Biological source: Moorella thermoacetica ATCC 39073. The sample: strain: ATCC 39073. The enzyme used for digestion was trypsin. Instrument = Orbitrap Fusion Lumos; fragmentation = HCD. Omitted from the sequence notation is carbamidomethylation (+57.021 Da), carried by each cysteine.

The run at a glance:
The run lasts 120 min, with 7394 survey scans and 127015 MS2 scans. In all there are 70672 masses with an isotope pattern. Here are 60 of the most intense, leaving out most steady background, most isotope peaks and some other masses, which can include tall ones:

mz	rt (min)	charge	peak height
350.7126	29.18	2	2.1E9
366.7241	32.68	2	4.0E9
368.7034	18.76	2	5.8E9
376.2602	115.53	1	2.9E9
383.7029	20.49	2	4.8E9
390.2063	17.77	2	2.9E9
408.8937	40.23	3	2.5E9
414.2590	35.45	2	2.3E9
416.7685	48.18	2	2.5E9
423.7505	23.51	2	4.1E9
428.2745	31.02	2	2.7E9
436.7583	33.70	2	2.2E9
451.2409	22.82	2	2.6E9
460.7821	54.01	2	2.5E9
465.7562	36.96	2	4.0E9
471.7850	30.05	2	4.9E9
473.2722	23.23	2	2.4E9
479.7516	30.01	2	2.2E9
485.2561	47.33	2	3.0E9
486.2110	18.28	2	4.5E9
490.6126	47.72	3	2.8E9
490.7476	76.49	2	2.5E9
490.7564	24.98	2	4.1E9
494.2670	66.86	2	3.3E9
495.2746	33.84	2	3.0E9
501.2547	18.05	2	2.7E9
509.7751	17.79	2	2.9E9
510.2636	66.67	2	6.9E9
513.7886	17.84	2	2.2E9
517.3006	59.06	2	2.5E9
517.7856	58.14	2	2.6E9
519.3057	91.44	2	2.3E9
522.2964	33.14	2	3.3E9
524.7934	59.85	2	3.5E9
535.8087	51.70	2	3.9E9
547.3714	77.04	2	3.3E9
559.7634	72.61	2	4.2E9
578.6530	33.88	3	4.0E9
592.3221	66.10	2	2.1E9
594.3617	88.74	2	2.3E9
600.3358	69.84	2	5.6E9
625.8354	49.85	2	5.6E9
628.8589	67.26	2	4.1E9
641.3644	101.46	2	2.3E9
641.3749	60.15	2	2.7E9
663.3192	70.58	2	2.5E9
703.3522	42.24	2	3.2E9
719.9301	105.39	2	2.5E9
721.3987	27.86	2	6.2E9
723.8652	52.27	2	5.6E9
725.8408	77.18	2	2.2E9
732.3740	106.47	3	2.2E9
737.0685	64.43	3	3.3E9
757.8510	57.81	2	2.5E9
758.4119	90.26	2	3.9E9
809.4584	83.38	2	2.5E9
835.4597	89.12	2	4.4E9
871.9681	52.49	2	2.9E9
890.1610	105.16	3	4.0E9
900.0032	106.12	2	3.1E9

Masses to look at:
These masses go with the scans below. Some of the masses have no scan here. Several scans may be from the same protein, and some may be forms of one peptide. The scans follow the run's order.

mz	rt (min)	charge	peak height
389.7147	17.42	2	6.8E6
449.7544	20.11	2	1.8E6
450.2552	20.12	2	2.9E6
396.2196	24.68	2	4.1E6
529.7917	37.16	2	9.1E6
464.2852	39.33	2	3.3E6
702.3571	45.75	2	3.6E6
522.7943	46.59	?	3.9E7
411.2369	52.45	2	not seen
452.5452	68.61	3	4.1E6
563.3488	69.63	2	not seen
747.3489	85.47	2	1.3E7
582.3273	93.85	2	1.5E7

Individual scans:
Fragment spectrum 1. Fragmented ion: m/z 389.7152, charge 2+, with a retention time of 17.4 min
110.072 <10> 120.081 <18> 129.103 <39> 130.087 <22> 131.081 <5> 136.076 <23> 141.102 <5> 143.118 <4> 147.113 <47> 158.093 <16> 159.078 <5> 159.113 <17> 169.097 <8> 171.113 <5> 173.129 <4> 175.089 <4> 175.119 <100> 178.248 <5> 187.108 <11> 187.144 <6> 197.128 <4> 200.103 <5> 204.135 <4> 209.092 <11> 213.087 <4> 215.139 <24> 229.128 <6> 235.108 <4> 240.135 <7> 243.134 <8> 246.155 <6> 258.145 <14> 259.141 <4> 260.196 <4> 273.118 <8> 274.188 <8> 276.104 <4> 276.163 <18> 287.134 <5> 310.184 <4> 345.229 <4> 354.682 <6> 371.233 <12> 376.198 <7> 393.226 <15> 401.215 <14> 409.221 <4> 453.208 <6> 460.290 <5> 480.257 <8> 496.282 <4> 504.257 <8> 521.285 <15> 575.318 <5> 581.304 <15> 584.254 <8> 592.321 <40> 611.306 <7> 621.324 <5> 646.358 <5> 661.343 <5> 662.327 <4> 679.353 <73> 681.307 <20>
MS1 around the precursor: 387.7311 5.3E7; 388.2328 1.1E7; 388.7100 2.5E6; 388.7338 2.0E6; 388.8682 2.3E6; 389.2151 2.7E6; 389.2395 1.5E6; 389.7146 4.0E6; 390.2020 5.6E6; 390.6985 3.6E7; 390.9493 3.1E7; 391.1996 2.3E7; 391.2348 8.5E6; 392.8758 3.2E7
Peptide candidates:
1. VSAQFAR - firm
Fragment annotation:
110.072 <10>(?) 120.081 <18>(F immonium) 129.103 <39>(?) 130.087 <22>(?) 131.081 <5>(int(SA-28)) 136.076 <23>(?) 141.102 <5>(?) 143.118 <4>(?) 147.113 <47>(?) 158.093 <16>(y1-17) 159.078 <5>(int(SA)) 159.113 <17>(a2) 169.097 <8>(b2-18) 171.113 <5>(?) 173.129 <4>(?) 175.089 <4>(?) 175.119 <100>(y1) 178.248 <5>(?) 187.108 <11>(b2) 187.144 <6>(?) 197.128 <4>(?) 200.103 <5>(int(AQ)) 204.135 <4>(?) 209.092 <11>(?) 213.087 <4>(?) 215.139 <24>(?) 229.128 <6>(y2-17) 235.108 <4>(?) 240.135 <7>(b3-18) 243.134 <8>(?) 246.155 <6>(y2) 258.145 <14>(b3) 259.141 <4>(?) 260.196 <4>(?) 273.118 <8>(?) 274.188 <8>(?) 276.104 <4>(?) 276.163 <18>(?) 287.134 <5>(int(SAQ)) 310.184 <4>(?) 345.229 <4>(?) 354.682 <6>(?) 371.233 <12>(?) 376.198 <7>(y3-17) 393.226 <15>(y3) 401.215 <14>(?) 409.221 <4>(?) 453.208 <6>(?) 460.290 <5>(?) 480.257 <8>(?) 496.282 <4>(?) 504.257 <8>(y4-17) 521.285 <15>(y4) 575.318 <5>(?) 581.304 <15>(?) 584.254 <8>(?) 592.321 <40>(y5) 611.306 <7>(?) 621.324 <5>(?) 646.358 <5>(?) 661.343 <5>(y6-18) 662.327 <4>(y6-17) 679.353 <73>(y6) 681.307 <20>(?)

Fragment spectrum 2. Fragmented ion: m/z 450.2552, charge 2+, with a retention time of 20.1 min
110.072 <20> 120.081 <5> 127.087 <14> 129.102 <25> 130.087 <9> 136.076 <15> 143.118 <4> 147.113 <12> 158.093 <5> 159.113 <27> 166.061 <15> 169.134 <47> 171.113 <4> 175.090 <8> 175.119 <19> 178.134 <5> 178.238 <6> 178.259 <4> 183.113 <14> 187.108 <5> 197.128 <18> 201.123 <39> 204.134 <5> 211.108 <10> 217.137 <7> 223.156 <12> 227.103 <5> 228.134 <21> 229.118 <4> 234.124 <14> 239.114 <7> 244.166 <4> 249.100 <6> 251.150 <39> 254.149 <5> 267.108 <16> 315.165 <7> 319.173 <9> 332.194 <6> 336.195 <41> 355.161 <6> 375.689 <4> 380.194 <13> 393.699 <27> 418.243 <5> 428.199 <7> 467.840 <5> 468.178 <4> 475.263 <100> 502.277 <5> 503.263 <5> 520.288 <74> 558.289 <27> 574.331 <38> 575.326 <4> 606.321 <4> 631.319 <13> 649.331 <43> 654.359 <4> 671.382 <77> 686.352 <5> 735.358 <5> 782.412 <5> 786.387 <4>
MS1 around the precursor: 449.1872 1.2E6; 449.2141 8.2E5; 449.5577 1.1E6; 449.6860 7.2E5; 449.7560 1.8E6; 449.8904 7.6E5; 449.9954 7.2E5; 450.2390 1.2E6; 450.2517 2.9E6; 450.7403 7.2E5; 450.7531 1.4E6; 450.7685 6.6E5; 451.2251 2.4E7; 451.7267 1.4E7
Peptide candidates:
1. VQLPEQGK as its M+1 isotope - firm
Fragment annotation:
110.072 <20>(?) 120.081 <5>(?) 127.087 <14>(?) 129.102 <25>(y1-18) 130.087 <9>(y1-17) 136.076 <15>(?) 143.118 <4>(?) 147.113 <12>(y1) 158.093 <5>(?) 159.113 <27>(?) 166.061 <15>(?) 169.134 <47>(?) 171.113 <4>(?) 175.090 <8>(?) 175.119 <19>(?) 178.134 <5>(?) 178.238 <6>(?) 178.259 <4>(?) 183.113 <14>(?) 187.108 <5>(y2-17) 197.128 <18>(?) 201.123 <39>(?) 204.134 <5>(y2) 211.108 <10>(b2-17) 217.137 <7>(?) 223.156 <12>(?) 227.103 <5>(?) 228.134 <21>(b2) 229.118 <4>(?) 234.124 <14>(?) 239.114 <7>(?) 244.166 <4>(?) 249.100 <6>(?) 251.150 <39>(?) 254.149 <5>(?) 267.108 <16>(?) 315.165 <7>(y3-17) 319.173 <9>(?) 332.194 <6>(y3) 336.195 <41>(y6^2) 355.161 <6>(int(PEQ)) 375.689 <4>(?) 380.194 <13>(?) 393.699 <27>(?) 418.243 <5>(?) 428.199 <7>(?) 467.840 <5>(?) 468.178 <4>(?) 475.263 <100>(?) 502.277 <5>(?) 503.263 <5>(?) 520.288 <74>(?) 558.289 <27>(y5) 574.331 <38>(?) 575.326 <4>(?) 606.321 <4>(?) 631.319 <13>(?) 649.331 <43>(?) 654.359 <4>(?) 671.382 <77>(y6) 686.352 <5>(?) 735.358 <5>(b7-17) 782.412 <5>(y7-17) 786.387 <4>(?)

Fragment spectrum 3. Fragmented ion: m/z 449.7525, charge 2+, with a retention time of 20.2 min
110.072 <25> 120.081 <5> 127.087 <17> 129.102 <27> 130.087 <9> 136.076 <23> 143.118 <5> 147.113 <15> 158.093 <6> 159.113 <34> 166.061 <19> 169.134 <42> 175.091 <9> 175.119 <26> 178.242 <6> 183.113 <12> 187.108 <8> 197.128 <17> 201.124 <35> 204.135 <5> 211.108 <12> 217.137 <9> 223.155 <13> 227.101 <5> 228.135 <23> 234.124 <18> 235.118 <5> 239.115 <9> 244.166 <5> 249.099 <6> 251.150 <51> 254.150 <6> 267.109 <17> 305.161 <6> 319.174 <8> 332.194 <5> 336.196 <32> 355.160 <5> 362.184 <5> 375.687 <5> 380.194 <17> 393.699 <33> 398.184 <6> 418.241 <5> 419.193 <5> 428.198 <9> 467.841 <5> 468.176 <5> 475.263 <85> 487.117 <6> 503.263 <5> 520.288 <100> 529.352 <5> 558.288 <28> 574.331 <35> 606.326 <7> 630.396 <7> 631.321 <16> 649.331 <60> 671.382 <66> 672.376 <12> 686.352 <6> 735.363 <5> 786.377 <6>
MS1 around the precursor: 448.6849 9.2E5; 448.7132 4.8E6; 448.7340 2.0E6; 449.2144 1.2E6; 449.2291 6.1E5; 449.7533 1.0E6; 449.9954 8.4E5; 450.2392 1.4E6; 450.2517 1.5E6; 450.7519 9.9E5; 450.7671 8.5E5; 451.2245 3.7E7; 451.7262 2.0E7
Peptide candidates:
1. VQLPEQGK - firm
Fragment annotation:
110.072 <25>(?) 120.081 <5>(?) 127.087 <17>(?) 129.102 <27>(y1-18) 130.087 <9>(y1-17) 136.076 <23>(?) 143.118 <5>(?) 147.113 <15>(y1) 158.093 <6>(?) 159.113 <34>(?) 166.061 <19>(?) 169.134 <42>(?) 175.091 <9>(?) 175.119 <26>(?) 178.242 <6>(?) 183.113 <12>(?) 187.108 <8>(y2-17) 197.128 <17>(?) 201.124 <35>(?) 204.135 <5>(y2) 211.108 <12>(b2-17) 217.137 <9>(?) 223.155 <13>(?) 227.101 <5>(?) 228.135 <23>(b2) 234.124 <18>(?) 235.118 <5>(?) 239.115 <9>(?) 244.166 <5>(?) 249.099 <6>(?) 251.150 <51>(?) 254.150 <6>(?) 267.109 <17>(?) 305.161 <6>(?) 319.174 <8>(?) 332.194 <5>(y3) 336.196 <32>(?) 355.160 <5>(?) 362.184 <5>(?) 375.687 <5>(?) 380.194 <17>(?) 393.699 <33>(?) 398.184 <6>(?) 418.241 <5>(?) 419.193 <5>(?) 428.198 <9>(?) 467.841 <5>(?) 468.176 <5>(?) 475.263 <85>(?) 487.117 <6>(?) 503.263 <5>(?) 520.288 <100>(?) 529.352 <5>(?) 558.288 <28>(y5) 574.331 <35>(?) 606.326 <7>(?) 630.396 <7>(?) 631.321 <16>(?) 649.331 <60>(?) 671.382 <66>(y6) 672.376 <12>(?) 686.352 <6>(?) 735.363 <5>(b7-17) 786.377 <6>(?)

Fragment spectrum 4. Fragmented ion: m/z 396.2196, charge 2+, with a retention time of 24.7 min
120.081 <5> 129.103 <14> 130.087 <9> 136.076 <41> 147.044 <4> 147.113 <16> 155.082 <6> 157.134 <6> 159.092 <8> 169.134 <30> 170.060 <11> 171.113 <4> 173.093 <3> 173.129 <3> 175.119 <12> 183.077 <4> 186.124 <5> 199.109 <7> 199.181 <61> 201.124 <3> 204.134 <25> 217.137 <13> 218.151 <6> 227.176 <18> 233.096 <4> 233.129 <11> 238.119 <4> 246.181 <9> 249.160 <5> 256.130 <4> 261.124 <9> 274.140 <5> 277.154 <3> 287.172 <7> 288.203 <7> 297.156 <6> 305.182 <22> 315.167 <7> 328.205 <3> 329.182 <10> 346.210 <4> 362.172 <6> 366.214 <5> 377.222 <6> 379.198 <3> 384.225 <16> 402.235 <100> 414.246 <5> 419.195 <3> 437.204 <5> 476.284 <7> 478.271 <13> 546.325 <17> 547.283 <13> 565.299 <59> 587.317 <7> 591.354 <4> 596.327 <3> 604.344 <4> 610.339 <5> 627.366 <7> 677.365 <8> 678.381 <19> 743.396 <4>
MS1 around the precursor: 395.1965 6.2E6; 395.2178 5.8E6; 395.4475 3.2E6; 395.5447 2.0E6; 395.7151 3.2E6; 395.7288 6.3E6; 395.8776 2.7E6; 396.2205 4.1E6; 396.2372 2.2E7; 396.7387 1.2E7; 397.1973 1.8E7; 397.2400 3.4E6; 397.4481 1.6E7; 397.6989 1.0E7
Peptide candidates:
1. EALTMVK - good
Fragment annotation:
120.081 <5>(?) 129.103 <14>(y1-18) 130.087 <9>(y1-17) 136.076 <41>(?) 147.044 <4>(?) 147.113 <16>(y1) 155.082 <6>(?) 157.134 <6>(?) 159.092 <8>(?) 169.134 <30>(?) 170.060 <11>(?) 171.113 <4>(?) 173.093 <3>(a2) 173.129 <3>(?) 175.119 <12>(?) 183.077 <4>(b2-18) 186.124 <5>(?) 199.109 <7>(?) 199.181 <61>(?) 201.124 <3>(?) 204.134 <25>(?) 217.137 <13>(?) 218.151 <6>(?) 227.176 <18>(?) 233.096 <4>(?) 233.129 <11>(?) 238.119 <4>(?) 246.181 <9>(y2) 249.160 <5>(?) 256.130 <4>(?) 261.124 <9>(?) 274.140 <5>(?) 277.154 <3>(?) 287.172 <7>(y5-18^2) 288.203 <7>(?) 297.156 <6>(?) 305.182 <22>(?) 315.167 <7>(?) 328.205 <3>(?) 329.182 <10>(?) 346.210 <4>(?) 362.172 <6>(?) 366.214 <5>(?) 377.222 <6>(y3) 379.198 <3>(?) 384.225 <16>(?) 402.235 <100>(?) 414.246 <5>(?) 419.195 <3>(?) 437.204 <5>(?) 476.284 <7>(?) 478.271 <13>(y4) 546.325 <17>(?) 547.283 <13>(?) 565.299 <59>(?) 587.317 <7>(?) 591.354 <4>(y5) 596.327 <3>(?) 604.344 <4>(?) 610.339 <5>(?) 627.366 <7>(?) 677.365 <8>(?) 678.381 <19>(?) 743.396 <4>(?)

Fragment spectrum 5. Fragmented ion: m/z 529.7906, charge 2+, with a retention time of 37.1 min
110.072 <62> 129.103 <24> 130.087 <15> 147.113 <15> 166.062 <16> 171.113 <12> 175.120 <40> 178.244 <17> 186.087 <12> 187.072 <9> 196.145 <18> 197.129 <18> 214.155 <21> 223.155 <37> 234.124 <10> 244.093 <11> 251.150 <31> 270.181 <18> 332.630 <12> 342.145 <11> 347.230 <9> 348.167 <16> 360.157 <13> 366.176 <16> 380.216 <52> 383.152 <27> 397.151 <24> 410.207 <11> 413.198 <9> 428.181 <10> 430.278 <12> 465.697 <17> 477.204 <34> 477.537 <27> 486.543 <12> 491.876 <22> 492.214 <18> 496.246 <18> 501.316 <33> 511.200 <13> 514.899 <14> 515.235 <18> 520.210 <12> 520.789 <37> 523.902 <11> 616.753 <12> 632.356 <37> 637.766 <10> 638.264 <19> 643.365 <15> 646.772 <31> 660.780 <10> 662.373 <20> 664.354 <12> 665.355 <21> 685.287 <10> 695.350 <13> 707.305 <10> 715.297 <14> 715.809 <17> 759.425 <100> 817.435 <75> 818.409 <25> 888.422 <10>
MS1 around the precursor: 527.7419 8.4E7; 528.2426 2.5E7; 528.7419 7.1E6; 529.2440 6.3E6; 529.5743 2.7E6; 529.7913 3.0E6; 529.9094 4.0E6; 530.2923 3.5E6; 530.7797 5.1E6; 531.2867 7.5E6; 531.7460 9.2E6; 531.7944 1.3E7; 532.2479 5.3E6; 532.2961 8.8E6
Peptide candidates:
1. QIGQMAAAIR - good
2. ADIPTDVTVK - speculative
The fragments do not clearly separate these candidates.
Fragment annotation (best match):
110.072 <62>(?) 129.103 <24>(?) 130.087 <15>(?) 147.113 <15>(?) 166.062 <16>(?) 171.113 <12>(?) 175.120 <40>(y1) 178.244 <17>(?) 186.087 <12>(?) 187.072 <9>(?) 196.145 <18>(?) 197.129 <18>(?) 214.155 <21>(a2) 223.155 <37>(?) 234.124 <10>(?) 244.093 <11>(?) 251.150 <31>(?) 270.181 <18>(?) 332.630 <12>(?) 342.145 <11>(?) 347.230 <9>(?) 348.167 <16>(?) 360.157 <13>(?) 366.176 <16>(?) 380.216 <52>(?) 383.152 <27>(?) 397.151 <24>(?) 410.207 <11>(b4-17) 413.198 <9>(?) 428.181 <10>(?) 430.278 <12>(y4) 465.697 <17>(?) 477.204 <34>(?) 477.537 <27>(?) 486.543 <12>(?) 491.876 <22>(?) 492.214 <18>(?) 496.246 <18>(?) 501.316 <33>(y5) 511.200 <13>(?) 514.899 <14>(?) 515.235 <18>(?) 520.210 <12>(?) 520.789 <37>(p-18^2) 523.902 <11>(?) 616.753 <12>(?) 632.356 <37>(y6) 637.766 <10>(?) 638.264 <19>(?) 643.365 <15>(?) 646.772 <31>(?) 660.780 <10>(?) 662.373 <20>(?) 664.354 <12>(?) 665.355 <21>(?) 685.287 <10>(?) 695.350 <13>(?) 707.305 <10>(?) 715.297 <14>(?) 715.809 <17>(?) 759.425 <100>(?) 817.435 <75>(y8) 818.409 <25>(?) 888.422 <10>(?)

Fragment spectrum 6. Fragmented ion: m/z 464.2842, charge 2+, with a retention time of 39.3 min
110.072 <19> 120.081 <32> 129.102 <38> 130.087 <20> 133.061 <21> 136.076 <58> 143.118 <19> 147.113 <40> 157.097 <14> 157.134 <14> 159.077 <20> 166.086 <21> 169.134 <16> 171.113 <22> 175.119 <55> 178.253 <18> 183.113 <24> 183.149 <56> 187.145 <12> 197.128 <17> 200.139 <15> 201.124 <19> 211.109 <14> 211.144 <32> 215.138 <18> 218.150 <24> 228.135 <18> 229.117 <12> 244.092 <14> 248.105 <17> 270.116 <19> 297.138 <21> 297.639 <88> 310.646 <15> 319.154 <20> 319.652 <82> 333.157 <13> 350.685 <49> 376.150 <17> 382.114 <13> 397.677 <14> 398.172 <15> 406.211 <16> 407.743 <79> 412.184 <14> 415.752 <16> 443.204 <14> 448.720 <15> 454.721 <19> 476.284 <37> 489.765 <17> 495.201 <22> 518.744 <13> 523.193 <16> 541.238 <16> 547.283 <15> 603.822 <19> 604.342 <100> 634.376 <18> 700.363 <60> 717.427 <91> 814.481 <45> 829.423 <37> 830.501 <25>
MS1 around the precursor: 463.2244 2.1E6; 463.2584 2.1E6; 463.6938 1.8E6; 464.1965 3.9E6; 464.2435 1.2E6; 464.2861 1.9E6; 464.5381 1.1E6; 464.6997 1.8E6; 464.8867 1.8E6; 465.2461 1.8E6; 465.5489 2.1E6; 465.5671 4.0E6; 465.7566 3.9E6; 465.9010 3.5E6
Peptide candidates:
1. LPLQTSLR - firm
Fragment annotation:
110.072 <19>(?) 120.081 <32>(?) 129.102 <38>(?) 130.087 <20>(?) 133.061 <21>(?) 136.076 <58>(?) 143.118 <19>(?) 147.113 <40>(?) 157.097 <14>(?) 157.134 <14>(?) 159.077 <20>(?) 166.086 <21>(?) 169.134 <16>(?) 171.113 <22>(?) 175.119 <55>(y1) 178.253 <18>(?) 183.113 <24>(?) 183.149 <56>(a2) 187.145 <12>(?) 197.128 <17>(?) 200.139 <15>(?) 201.124 <19>(?) 211.109 <14>(?) 211.144 <32>(b2) 215.138 <18>(?) 218.150 <24>(?) 228.135 <18>(?) 229.117 <12>(?) 244.092 <14>(?) 248.105 <17>(?) 270.116 <19>(?) 297.138 <21>(?) 297.639 <88>(?) 310.646 <15>(?) 319.154 <20>(?) 319.652 <82>(?) 333.157 <13>(?) 350.685 <49>(?) 376.150 <17>(?) 382.114 <13>(?) 397.677 <14>(?) 398.172 <15>(?) 406.211 <16>(?) 407.743 <79>(y7^2) 412.184 <14>(?) 415.752 <16>(?) 443.204 <14>(?) 448.720 <15>(?) 454.721 <19>(?) 476.284 <37>(y4) 489.765 <17>(?) 495.201 <22>(?) 518.744 <13>(?) 523.193 <16>(?) 541.238 <16>(?) 547.283 <15>(?) 603.822 <19>(?) 604.342 <100>(y5) 634.376 <18>(?) 700.363 <60>(?) 717.427 <91>(y6) 814.481 <45>(y7) 829.423 <37>(?) 830.501 <25>(?)

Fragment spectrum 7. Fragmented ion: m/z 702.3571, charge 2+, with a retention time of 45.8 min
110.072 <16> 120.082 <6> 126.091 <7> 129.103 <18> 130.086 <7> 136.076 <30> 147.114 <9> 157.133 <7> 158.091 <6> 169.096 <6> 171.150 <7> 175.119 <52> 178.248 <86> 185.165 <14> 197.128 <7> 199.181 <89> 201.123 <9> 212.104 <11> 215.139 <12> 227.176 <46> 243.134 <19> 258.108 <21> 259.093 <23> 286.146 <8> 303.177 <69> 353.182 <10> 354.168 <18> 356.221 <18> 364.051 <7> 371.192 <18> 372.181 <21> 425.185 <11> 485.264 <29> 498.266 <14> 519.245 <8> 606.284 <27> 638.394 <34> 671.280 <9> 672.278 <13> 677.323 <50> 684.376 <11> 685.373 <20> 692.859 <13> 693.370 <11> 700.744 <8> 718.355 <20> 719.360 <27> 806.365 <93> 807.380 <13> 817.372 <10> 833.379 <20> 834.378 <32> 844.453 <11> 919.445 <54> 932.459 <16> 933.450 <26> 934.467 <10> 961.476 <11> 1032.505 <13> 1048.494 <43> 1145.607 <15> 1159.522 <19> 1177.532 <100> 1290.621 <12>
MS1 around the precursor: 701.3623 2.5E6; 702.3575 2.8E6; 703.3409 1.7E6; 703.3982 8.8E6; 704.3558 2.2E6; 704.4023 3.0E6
Peptide candidates:
1. IIEEIEASTDQR - firm
Fragment annotation:
110.072 <16>(?) 120.082 <6>(?) 126.091 <7>(?) 129.103 <18>(?) 130.086 <7>(?) 136.076 <30>(?) 147.114 <9>(?) 157.133 <7>(?) 158.091 <6>(y1-17) 169.096 <6>(?) 171.150 <7>(?) 175.119 <52>(y1) 178.248 <86>(?) 185.165 <14>(?) 197.128 <7>(?) 199.181 <89>(a2) 201.123 <9>(?) 212.104 <11>(?) 215.139 <12>(int(IE-28)) 227.176 <46>(b2) 243.134 <19>(int(IE)) 258.108 <21>(?) 259.093 <23>(int(EE)) 286.146 <8>(?) 303.177 <69>(y2) 353.182 <10>(?) 354.168 <18>(?) 356.221 <18>(b3) 364.051 <7>(?) 371.192 <18>(?) 372.181 <21>(?) 425.185 <11>(?) 485.264 <29>(b4) 498.266 <14>(?) 519.245 <8>(?) 606.284 <27>(y5) 638.394 <34>(?) 671.280 <9>(?) 672.278 <13>(?) 677.323 <50>(y6) 684.376 <11>(?) 685.373 <20>(?) 692.859 <13>(?) 693.370 <11>(?) 700.744 <8>(?) 718.355 <20>(?) 719.360 <27>(?) 806.365 <93>(y7) 807.380 <13>(?) 817.372 <10>(?) 833.379 <20>(?) 834.378 <32>(?) 844.453 <11>(?) 919.445 <54>(y8) 932.459 <16>(?) 933.450 <26>(?) 934.467 <10>(?) 961.476 <11>(?) 1032.505 <13>(?) 1048.494 <43>(y9) 1145.607 <15>(?) 1159.522 <19>(y10-18) 1177.532 <100>(y10) 1290.621 <12>(y11)

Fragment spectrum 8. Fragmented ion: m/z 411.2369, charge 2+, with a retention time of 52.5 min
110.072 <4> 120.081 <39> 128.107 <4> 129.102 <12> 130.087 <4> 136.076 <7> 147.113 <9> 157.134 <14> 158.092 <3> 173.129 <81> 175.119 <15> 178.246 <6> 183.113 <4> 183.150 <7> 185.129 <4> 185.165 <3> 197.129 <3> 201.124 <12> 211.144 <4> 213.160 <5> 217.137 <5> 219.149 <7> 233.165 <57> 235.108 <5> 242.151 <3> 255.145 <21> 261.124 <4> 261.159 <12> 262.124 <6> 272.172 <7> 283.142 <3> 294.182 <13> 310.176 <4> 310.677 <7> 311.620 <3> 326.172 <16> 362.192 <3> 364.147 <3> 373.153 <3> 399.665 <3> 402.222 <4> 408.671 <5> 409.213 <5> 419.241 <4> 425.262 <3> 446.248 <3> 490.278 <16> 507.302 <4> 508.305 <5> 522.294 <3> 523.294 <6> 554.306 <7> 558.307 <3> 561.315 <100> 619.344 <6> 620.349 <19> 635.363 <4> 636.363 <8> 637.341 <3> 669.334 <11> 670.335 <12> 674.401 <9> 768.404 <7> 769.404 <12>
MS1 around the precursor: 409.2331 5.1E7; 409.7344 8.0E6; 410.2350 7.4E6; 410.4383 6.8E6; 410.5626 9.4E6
Peptide candidates:
1. FIAAFPR - firm
Fragment annotation:
110.072 <4>(?) 120.081 <39>(F immonium) 128.107 <4>(?) 129.102 <12>(?) 130.087 <4>(?) 136.076 <7>(?) 147.113 <9>(?) 157.134 <14>(int(IA-28)) 158.092 <3>(y1-17) 173.129 <81>(?) 175.119 <15>(y1) 178.246 <6>(?) 183.113 <4>(?) 183.150 <7>(?) 185.129 <4>(int(IA)) 185.165 <3>(?) 197.129 <3>(?) 201.124 <12>(?) 211.144 <4>(?) 213.160 <5>(?) 217.137 <5>(?) 219.149 <7>(?) 233.165 <57>(a2) 235.108 <5>(?) 242.151 <3>(?) 255.145 <21>(y2-17) 261.124 <4>(?) 261.159 <12>(b2) 262.124 <6>(?) 272.172 <7>(y2) 283.142 <3>(?) 294.182 <13>(?) 310.176 <4>(?) 310.677 <7>(?) 311.620 <3>(?) 326.172 <16>(?) 362.192 <3>(?) 364.147 <3>(?) 373.153 <3>(?) 399.665 <3>(?) 402.222 <4>(?) 408.671 <5>(?) 409.213 <5>(?) 419.241 <4>(y3) 425.262 <3>(?) 446.248 <3>(?) 490.278 <16>(y4) 507.302 <4>(?) 508.305 <5>(?) 522.294 <3>(?) 523.294 <6>(?) 554.306 <7>(?) 558.307 <3>(?) 561.315 <100>(y5) 619.344 <6>(?) 620.349 <19>(?) 635.363 <4>(?) 636.363 <8>(?) 637.341 <3>(?) 669.334 <11>(?) 670.335 <12>(?) 674.401 <9>(y6) 768.404 <7>(?) 769.404 <12>(?)

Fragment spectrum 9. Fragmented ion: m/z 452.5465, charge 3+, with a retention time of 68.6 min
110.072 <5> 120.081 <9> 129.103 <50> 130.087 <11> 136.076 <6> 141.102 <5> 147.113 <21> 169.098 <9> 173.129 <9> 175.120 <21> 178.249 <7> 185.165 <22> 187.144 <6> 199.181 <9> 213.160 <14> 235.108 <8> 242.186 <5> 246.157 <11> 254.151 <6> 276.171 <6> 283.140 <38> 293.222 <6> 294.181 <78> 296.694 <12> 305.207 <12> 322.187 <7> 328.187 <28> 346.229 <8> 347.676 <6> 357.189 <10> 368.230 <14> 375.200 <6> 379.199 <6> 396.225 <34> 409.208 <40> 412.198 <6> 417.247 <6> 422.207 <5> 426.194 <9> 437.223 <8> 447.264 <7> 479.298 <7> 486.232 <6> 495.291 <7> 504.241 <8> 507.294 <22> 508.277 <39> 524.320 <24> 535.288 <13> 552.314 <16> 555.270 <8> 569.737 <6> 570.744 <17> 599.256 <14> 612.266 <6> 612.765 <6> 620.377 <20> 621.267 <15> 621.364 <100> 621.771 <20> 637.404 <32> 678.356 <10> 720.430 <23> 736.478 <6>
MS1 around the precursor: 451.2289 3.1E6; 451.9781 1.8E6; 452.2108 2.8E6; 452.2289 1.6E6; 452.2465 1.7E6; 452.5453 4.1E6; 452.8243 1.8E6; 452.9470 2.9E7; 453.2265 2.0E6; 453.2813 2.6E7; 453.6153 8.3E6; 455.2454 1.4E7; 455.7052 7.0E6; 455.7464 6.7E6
Peptide candidates: none found

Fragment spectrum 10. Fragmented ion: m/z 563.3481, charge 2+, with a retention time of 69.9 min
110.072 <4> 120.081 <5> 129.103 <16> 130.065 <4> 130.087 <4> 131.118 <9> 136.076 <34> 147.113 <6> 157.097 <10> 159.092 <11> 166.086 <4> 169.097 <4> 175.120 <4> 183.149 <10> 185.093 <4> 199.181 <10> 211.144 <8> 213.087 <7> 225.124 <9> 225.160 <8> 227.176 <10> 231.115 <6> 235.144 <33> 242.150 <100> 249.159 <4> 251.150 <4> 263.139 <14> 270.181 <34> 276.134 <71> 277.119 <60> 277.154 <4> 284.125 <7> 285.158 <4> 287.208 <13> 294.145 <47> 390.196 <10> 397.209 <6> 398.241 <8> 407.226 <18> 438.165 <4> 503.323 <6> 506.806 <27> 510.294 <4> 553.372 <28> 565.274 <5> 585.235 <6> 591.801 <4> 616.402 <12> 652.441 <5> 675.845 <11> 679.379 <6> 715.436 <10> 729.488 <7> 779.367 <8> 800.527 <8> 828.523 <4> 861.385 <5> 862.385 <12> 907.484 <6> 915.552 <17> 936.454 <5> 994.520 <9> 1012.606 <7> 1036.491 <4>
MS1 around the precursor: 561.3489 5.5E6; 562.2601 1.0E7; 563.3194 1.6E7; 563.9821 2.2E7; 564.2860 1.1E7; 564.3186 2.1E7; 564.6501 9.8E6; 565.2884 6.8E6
Peptide candidates:
1. LPDALIIATAK - good
Fragment annotation:
110.072 <4>(?) 120.081 <5>(?) 129.103 <16>(y1-18) 130.065 <4>(?) 130.087 <4>(y1-17) 131.118 <9>(?) 136.076 <34>(?) 147.113 <6>(y1) 157.097 <10>(?) 159.092 <11>(?) 166.086 <4>(?) 169.097 <4>(?) 175.120 <4>(?) 183.149 <10>(a2) 185.093 <4>(?) 199.181 <10>(?) 211.144 <8>(b2) 213.087 <7>(?) 225.124 <9>(?) 225.160 <8>(?) 227.176 <10>(?) 231.115 <6>(?) 235.144 <33>(?) 242.150 <100>(?) 249.159 <4>(?) 251.150 <4>(?) 263.139 <14>(?) 270.181 <34>(?) 276.134 <71>(?) 277.119 <60>(?) 277.154 <4>(?) 284.125 <7>(?) 285.158 <4>(?) 287.208 <13>(?) 294.145 <47>(?) 390.196 <10>(?) 397.209 <6>(b4) 398.241 <8>(?) 407.226 <18>(?) 438.165 <4>(?) 503.323 <6>(y5) 506.806 <27>(y10^2) 510.294 <4>(b5) 553.372 <28>(?) 565.274 <5>(?) 585.235 <6>(?) 591.801 <4>(?) 616.402 <12>(y6) 652.441 <5>(?) 675.845 <11>(?) 679.379 <6>(?) 715.436 <10>(?) 729.488 <7>(y7) 779.367 <8>(?) 800.527 <8>(y8) 828.523 <4>(?) 861.385 <5>(?) 862.385 <12>(?) 907.484 <6>(?) 915.552 <17>(y9) 936.454 <5>(?) 994.520 <9>(?) 1012.606 <7>(y10) 1036.491 <4>(?)

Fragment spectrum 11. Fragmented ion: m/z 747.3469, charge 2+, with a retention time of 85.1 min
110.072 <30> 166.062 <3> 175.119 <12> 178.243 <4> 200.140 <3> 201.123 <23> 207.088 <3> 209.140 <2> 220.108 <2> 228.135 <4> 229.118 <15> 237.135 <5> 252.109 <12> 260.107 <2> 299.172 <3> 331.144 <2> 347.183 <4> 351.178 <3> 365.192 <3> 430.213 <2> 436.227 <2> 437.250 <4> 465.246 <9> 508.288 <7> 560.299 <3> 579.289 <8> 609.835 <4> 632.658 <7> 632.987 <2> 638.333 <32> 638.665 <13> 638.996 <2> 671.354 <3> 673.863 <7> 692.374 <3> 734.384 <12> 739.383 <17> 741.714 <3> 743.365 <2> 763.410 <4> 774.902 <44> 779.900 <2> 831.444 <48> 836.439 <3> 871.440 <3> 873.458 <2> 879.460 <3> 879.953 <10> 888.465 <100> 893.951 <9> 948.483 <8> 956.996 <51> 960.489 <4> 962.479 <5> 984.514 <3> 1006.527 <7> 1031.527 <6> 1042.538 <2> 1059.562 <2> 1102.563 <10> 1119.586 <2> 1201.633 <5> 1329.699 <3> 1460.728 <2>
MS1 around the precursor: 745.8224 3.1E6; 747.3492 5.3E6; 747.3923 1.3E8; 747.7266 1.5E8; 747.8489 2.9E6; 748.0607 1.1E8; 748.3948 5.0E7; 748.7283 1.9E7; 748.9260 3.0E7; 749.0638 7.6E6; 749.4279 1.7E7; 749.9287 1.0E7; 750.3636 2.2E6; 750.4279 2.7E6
Peptide candidates: unknown
Several fragments fit a peptide of similar m/z: DLVHNLAMQVAASRPEYVAR (3+, m/z 747.39): 175.119 = y1; 229.118 = b2; 465.246 = b4; 508.288 = y4; 579.289 = b5; 692.374 = b6; 734.384 = y6; 763.410 = b7; 1119.586 = y10

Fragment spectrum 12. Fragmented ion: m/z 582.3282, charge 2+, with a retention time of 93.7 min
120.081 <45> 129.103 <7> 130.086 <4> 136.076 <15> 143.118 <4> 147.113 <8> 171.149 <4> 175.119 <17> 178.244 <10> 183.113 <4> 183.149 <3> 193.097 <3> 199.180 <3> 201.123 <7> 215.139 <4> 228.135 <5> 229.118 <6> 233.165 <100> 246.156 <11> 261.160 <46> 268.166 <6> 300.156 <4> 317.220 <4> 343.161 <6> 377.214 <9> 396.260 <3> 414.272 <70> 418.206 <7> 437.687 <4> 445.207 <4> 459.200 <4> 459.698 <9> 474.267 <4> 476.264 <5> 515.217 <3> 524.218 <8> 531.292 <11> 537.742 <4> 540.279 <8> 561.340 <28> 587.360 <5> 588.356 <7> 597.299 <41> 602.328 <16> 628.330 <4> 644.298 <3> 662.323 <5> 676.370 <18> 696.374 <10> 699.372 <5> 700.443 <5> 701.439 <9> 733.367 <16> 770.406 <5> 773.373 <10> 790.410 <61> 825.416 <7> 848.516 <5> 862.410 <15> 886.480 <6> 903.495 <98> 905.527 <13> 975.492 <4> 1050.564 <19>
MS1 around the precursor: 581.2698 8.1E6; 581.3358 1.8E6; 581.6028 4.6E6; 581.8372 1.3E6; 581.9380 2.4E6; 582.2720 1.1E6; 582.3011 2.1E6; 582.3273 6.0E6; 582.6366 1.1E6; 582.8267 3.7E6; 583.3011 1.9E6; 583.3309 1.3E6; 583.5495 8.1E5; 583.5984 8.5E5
Peptide candidates:
1. LFLNDFPGLK - firm
Fragment annotation:
120.081 <45>(F immonium) 129.103 <7>(y1-18) 130.086 <4>(y1-17) 136.076 <15>(?) 143.118 <4>(?) 147.113 <8>(y1) 171.149 <4>(?) 175.119 <17>(?) 178.244 <10>(?) 183.113 <4>(?) 183.149 <3>(?) 193.097 <3>(?) 199.180 <3>(?) 201.123 <7>(?) 215.139 <4>(?) 228.135 <5>(int(LN)) 229.118 <6>(?) 233.165 <100>(a2) 246.156 <11>(?) 261.160 <46>(b2) 268.166 <6>(int(PGL)) 300.156 <4>(?) 317.220 <4>(y3) 343.161 <6>(int(LND)) 377.214 <9>(?) 396.260 <3>(y4-18) 414.272 <70>(y4) 418.206 <7>(?) 437.687 <4>(?) 445.207 <4>(?) 459.200 <4>(?) 459.698 <9>(?) 474.267 <4>(?) 476.264 <5>(?) 515.217 <3>(?) 524.218 <8>(?) 531.292 <11>(?) 537.742 <4>(?) 540.279 <8>(?) 561.340 <28>(y5) 587.360 <5>(?) 588.356 <7>(?) 597.299 <41>(?) 602.328 <16>(?) 628.330 <4>(?) 644.298 <3>(?) 662.323 <5>(?) 676.370 <18>(y6) 696.374 <10>(?) 699.372 <5>(?) 700.443 <5>(?) 701.439 <9>(?) 733.367 <16>(?) 770.406 <5>(?) 773.373 <10>(?) 790.410 <61>(y7) 825.416 <7>(?) 848.516 <5>(?) 862.410 <15>(?) 886.480 <6>(?) 903.495 <98>(y8) 905.527 <13>(?) 975.492 <4>(?) 1050.564 <19>(y9)

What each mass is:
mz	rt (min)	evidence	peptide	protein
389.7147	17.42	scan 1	VSAQFAR	Formate dehydrogenase gamma subunit (Q2RLA6)
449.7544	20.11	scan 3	VQLPEQGK	Formate dehydrogenase gamma subunit (Q2RLA6)
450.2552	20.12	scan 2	VQLPEQGK as its M+1 isotope	Formate dehydrogenase gamma subunit (Q2RLA6)
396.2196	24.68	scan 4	EALTMVK	PilT protein-like protein (Q2RLV2)
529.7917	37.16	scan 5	QIGQMAAAIR	PilT protein-like protein (Q2RLV2)
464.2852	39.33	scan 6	LPLQTSLR	General substrate transporter (Q2RKS8)
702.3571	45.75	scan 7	IIEEIEASTDQR	General substrate transporter (Q2RKS8)
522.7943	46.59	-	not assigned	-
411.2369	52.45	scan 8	FIAAFPR	Formate dehydrogenase gamma subunit (Q2RLA6)
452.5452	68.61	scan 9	not assigned	-
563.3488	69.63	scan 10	LPDALIIATAK	PilT protein-like protein (Q2RLV2)
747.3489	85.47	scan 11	not assigned	-
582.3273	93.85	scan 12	LFLNDFPGLK	PilT protein-like protein (Q2RLV2)

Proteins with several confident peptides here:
- Scans 1, 2, 3 and 8: 3 peptides of Formate dehydrogenase gamma subunit (Moth_0452, Q2RLA6). These scans cover residues 95-101, 108-115 and 195-201 of its 226 residues.
- Scans 4, 5, 10 and 12: 4 peptides of PilT protein-like protein (Moth_0252, Q2RLV2). These scans cover residues 72-88, 95-104 and 111-121 of its 155 residues.
- Scans 6 and 7: 2 peptides of General substrate transporter (Moth_0632, Q2RKS8). These scans cover residues 244-255 and 314-321 of its 471 residues.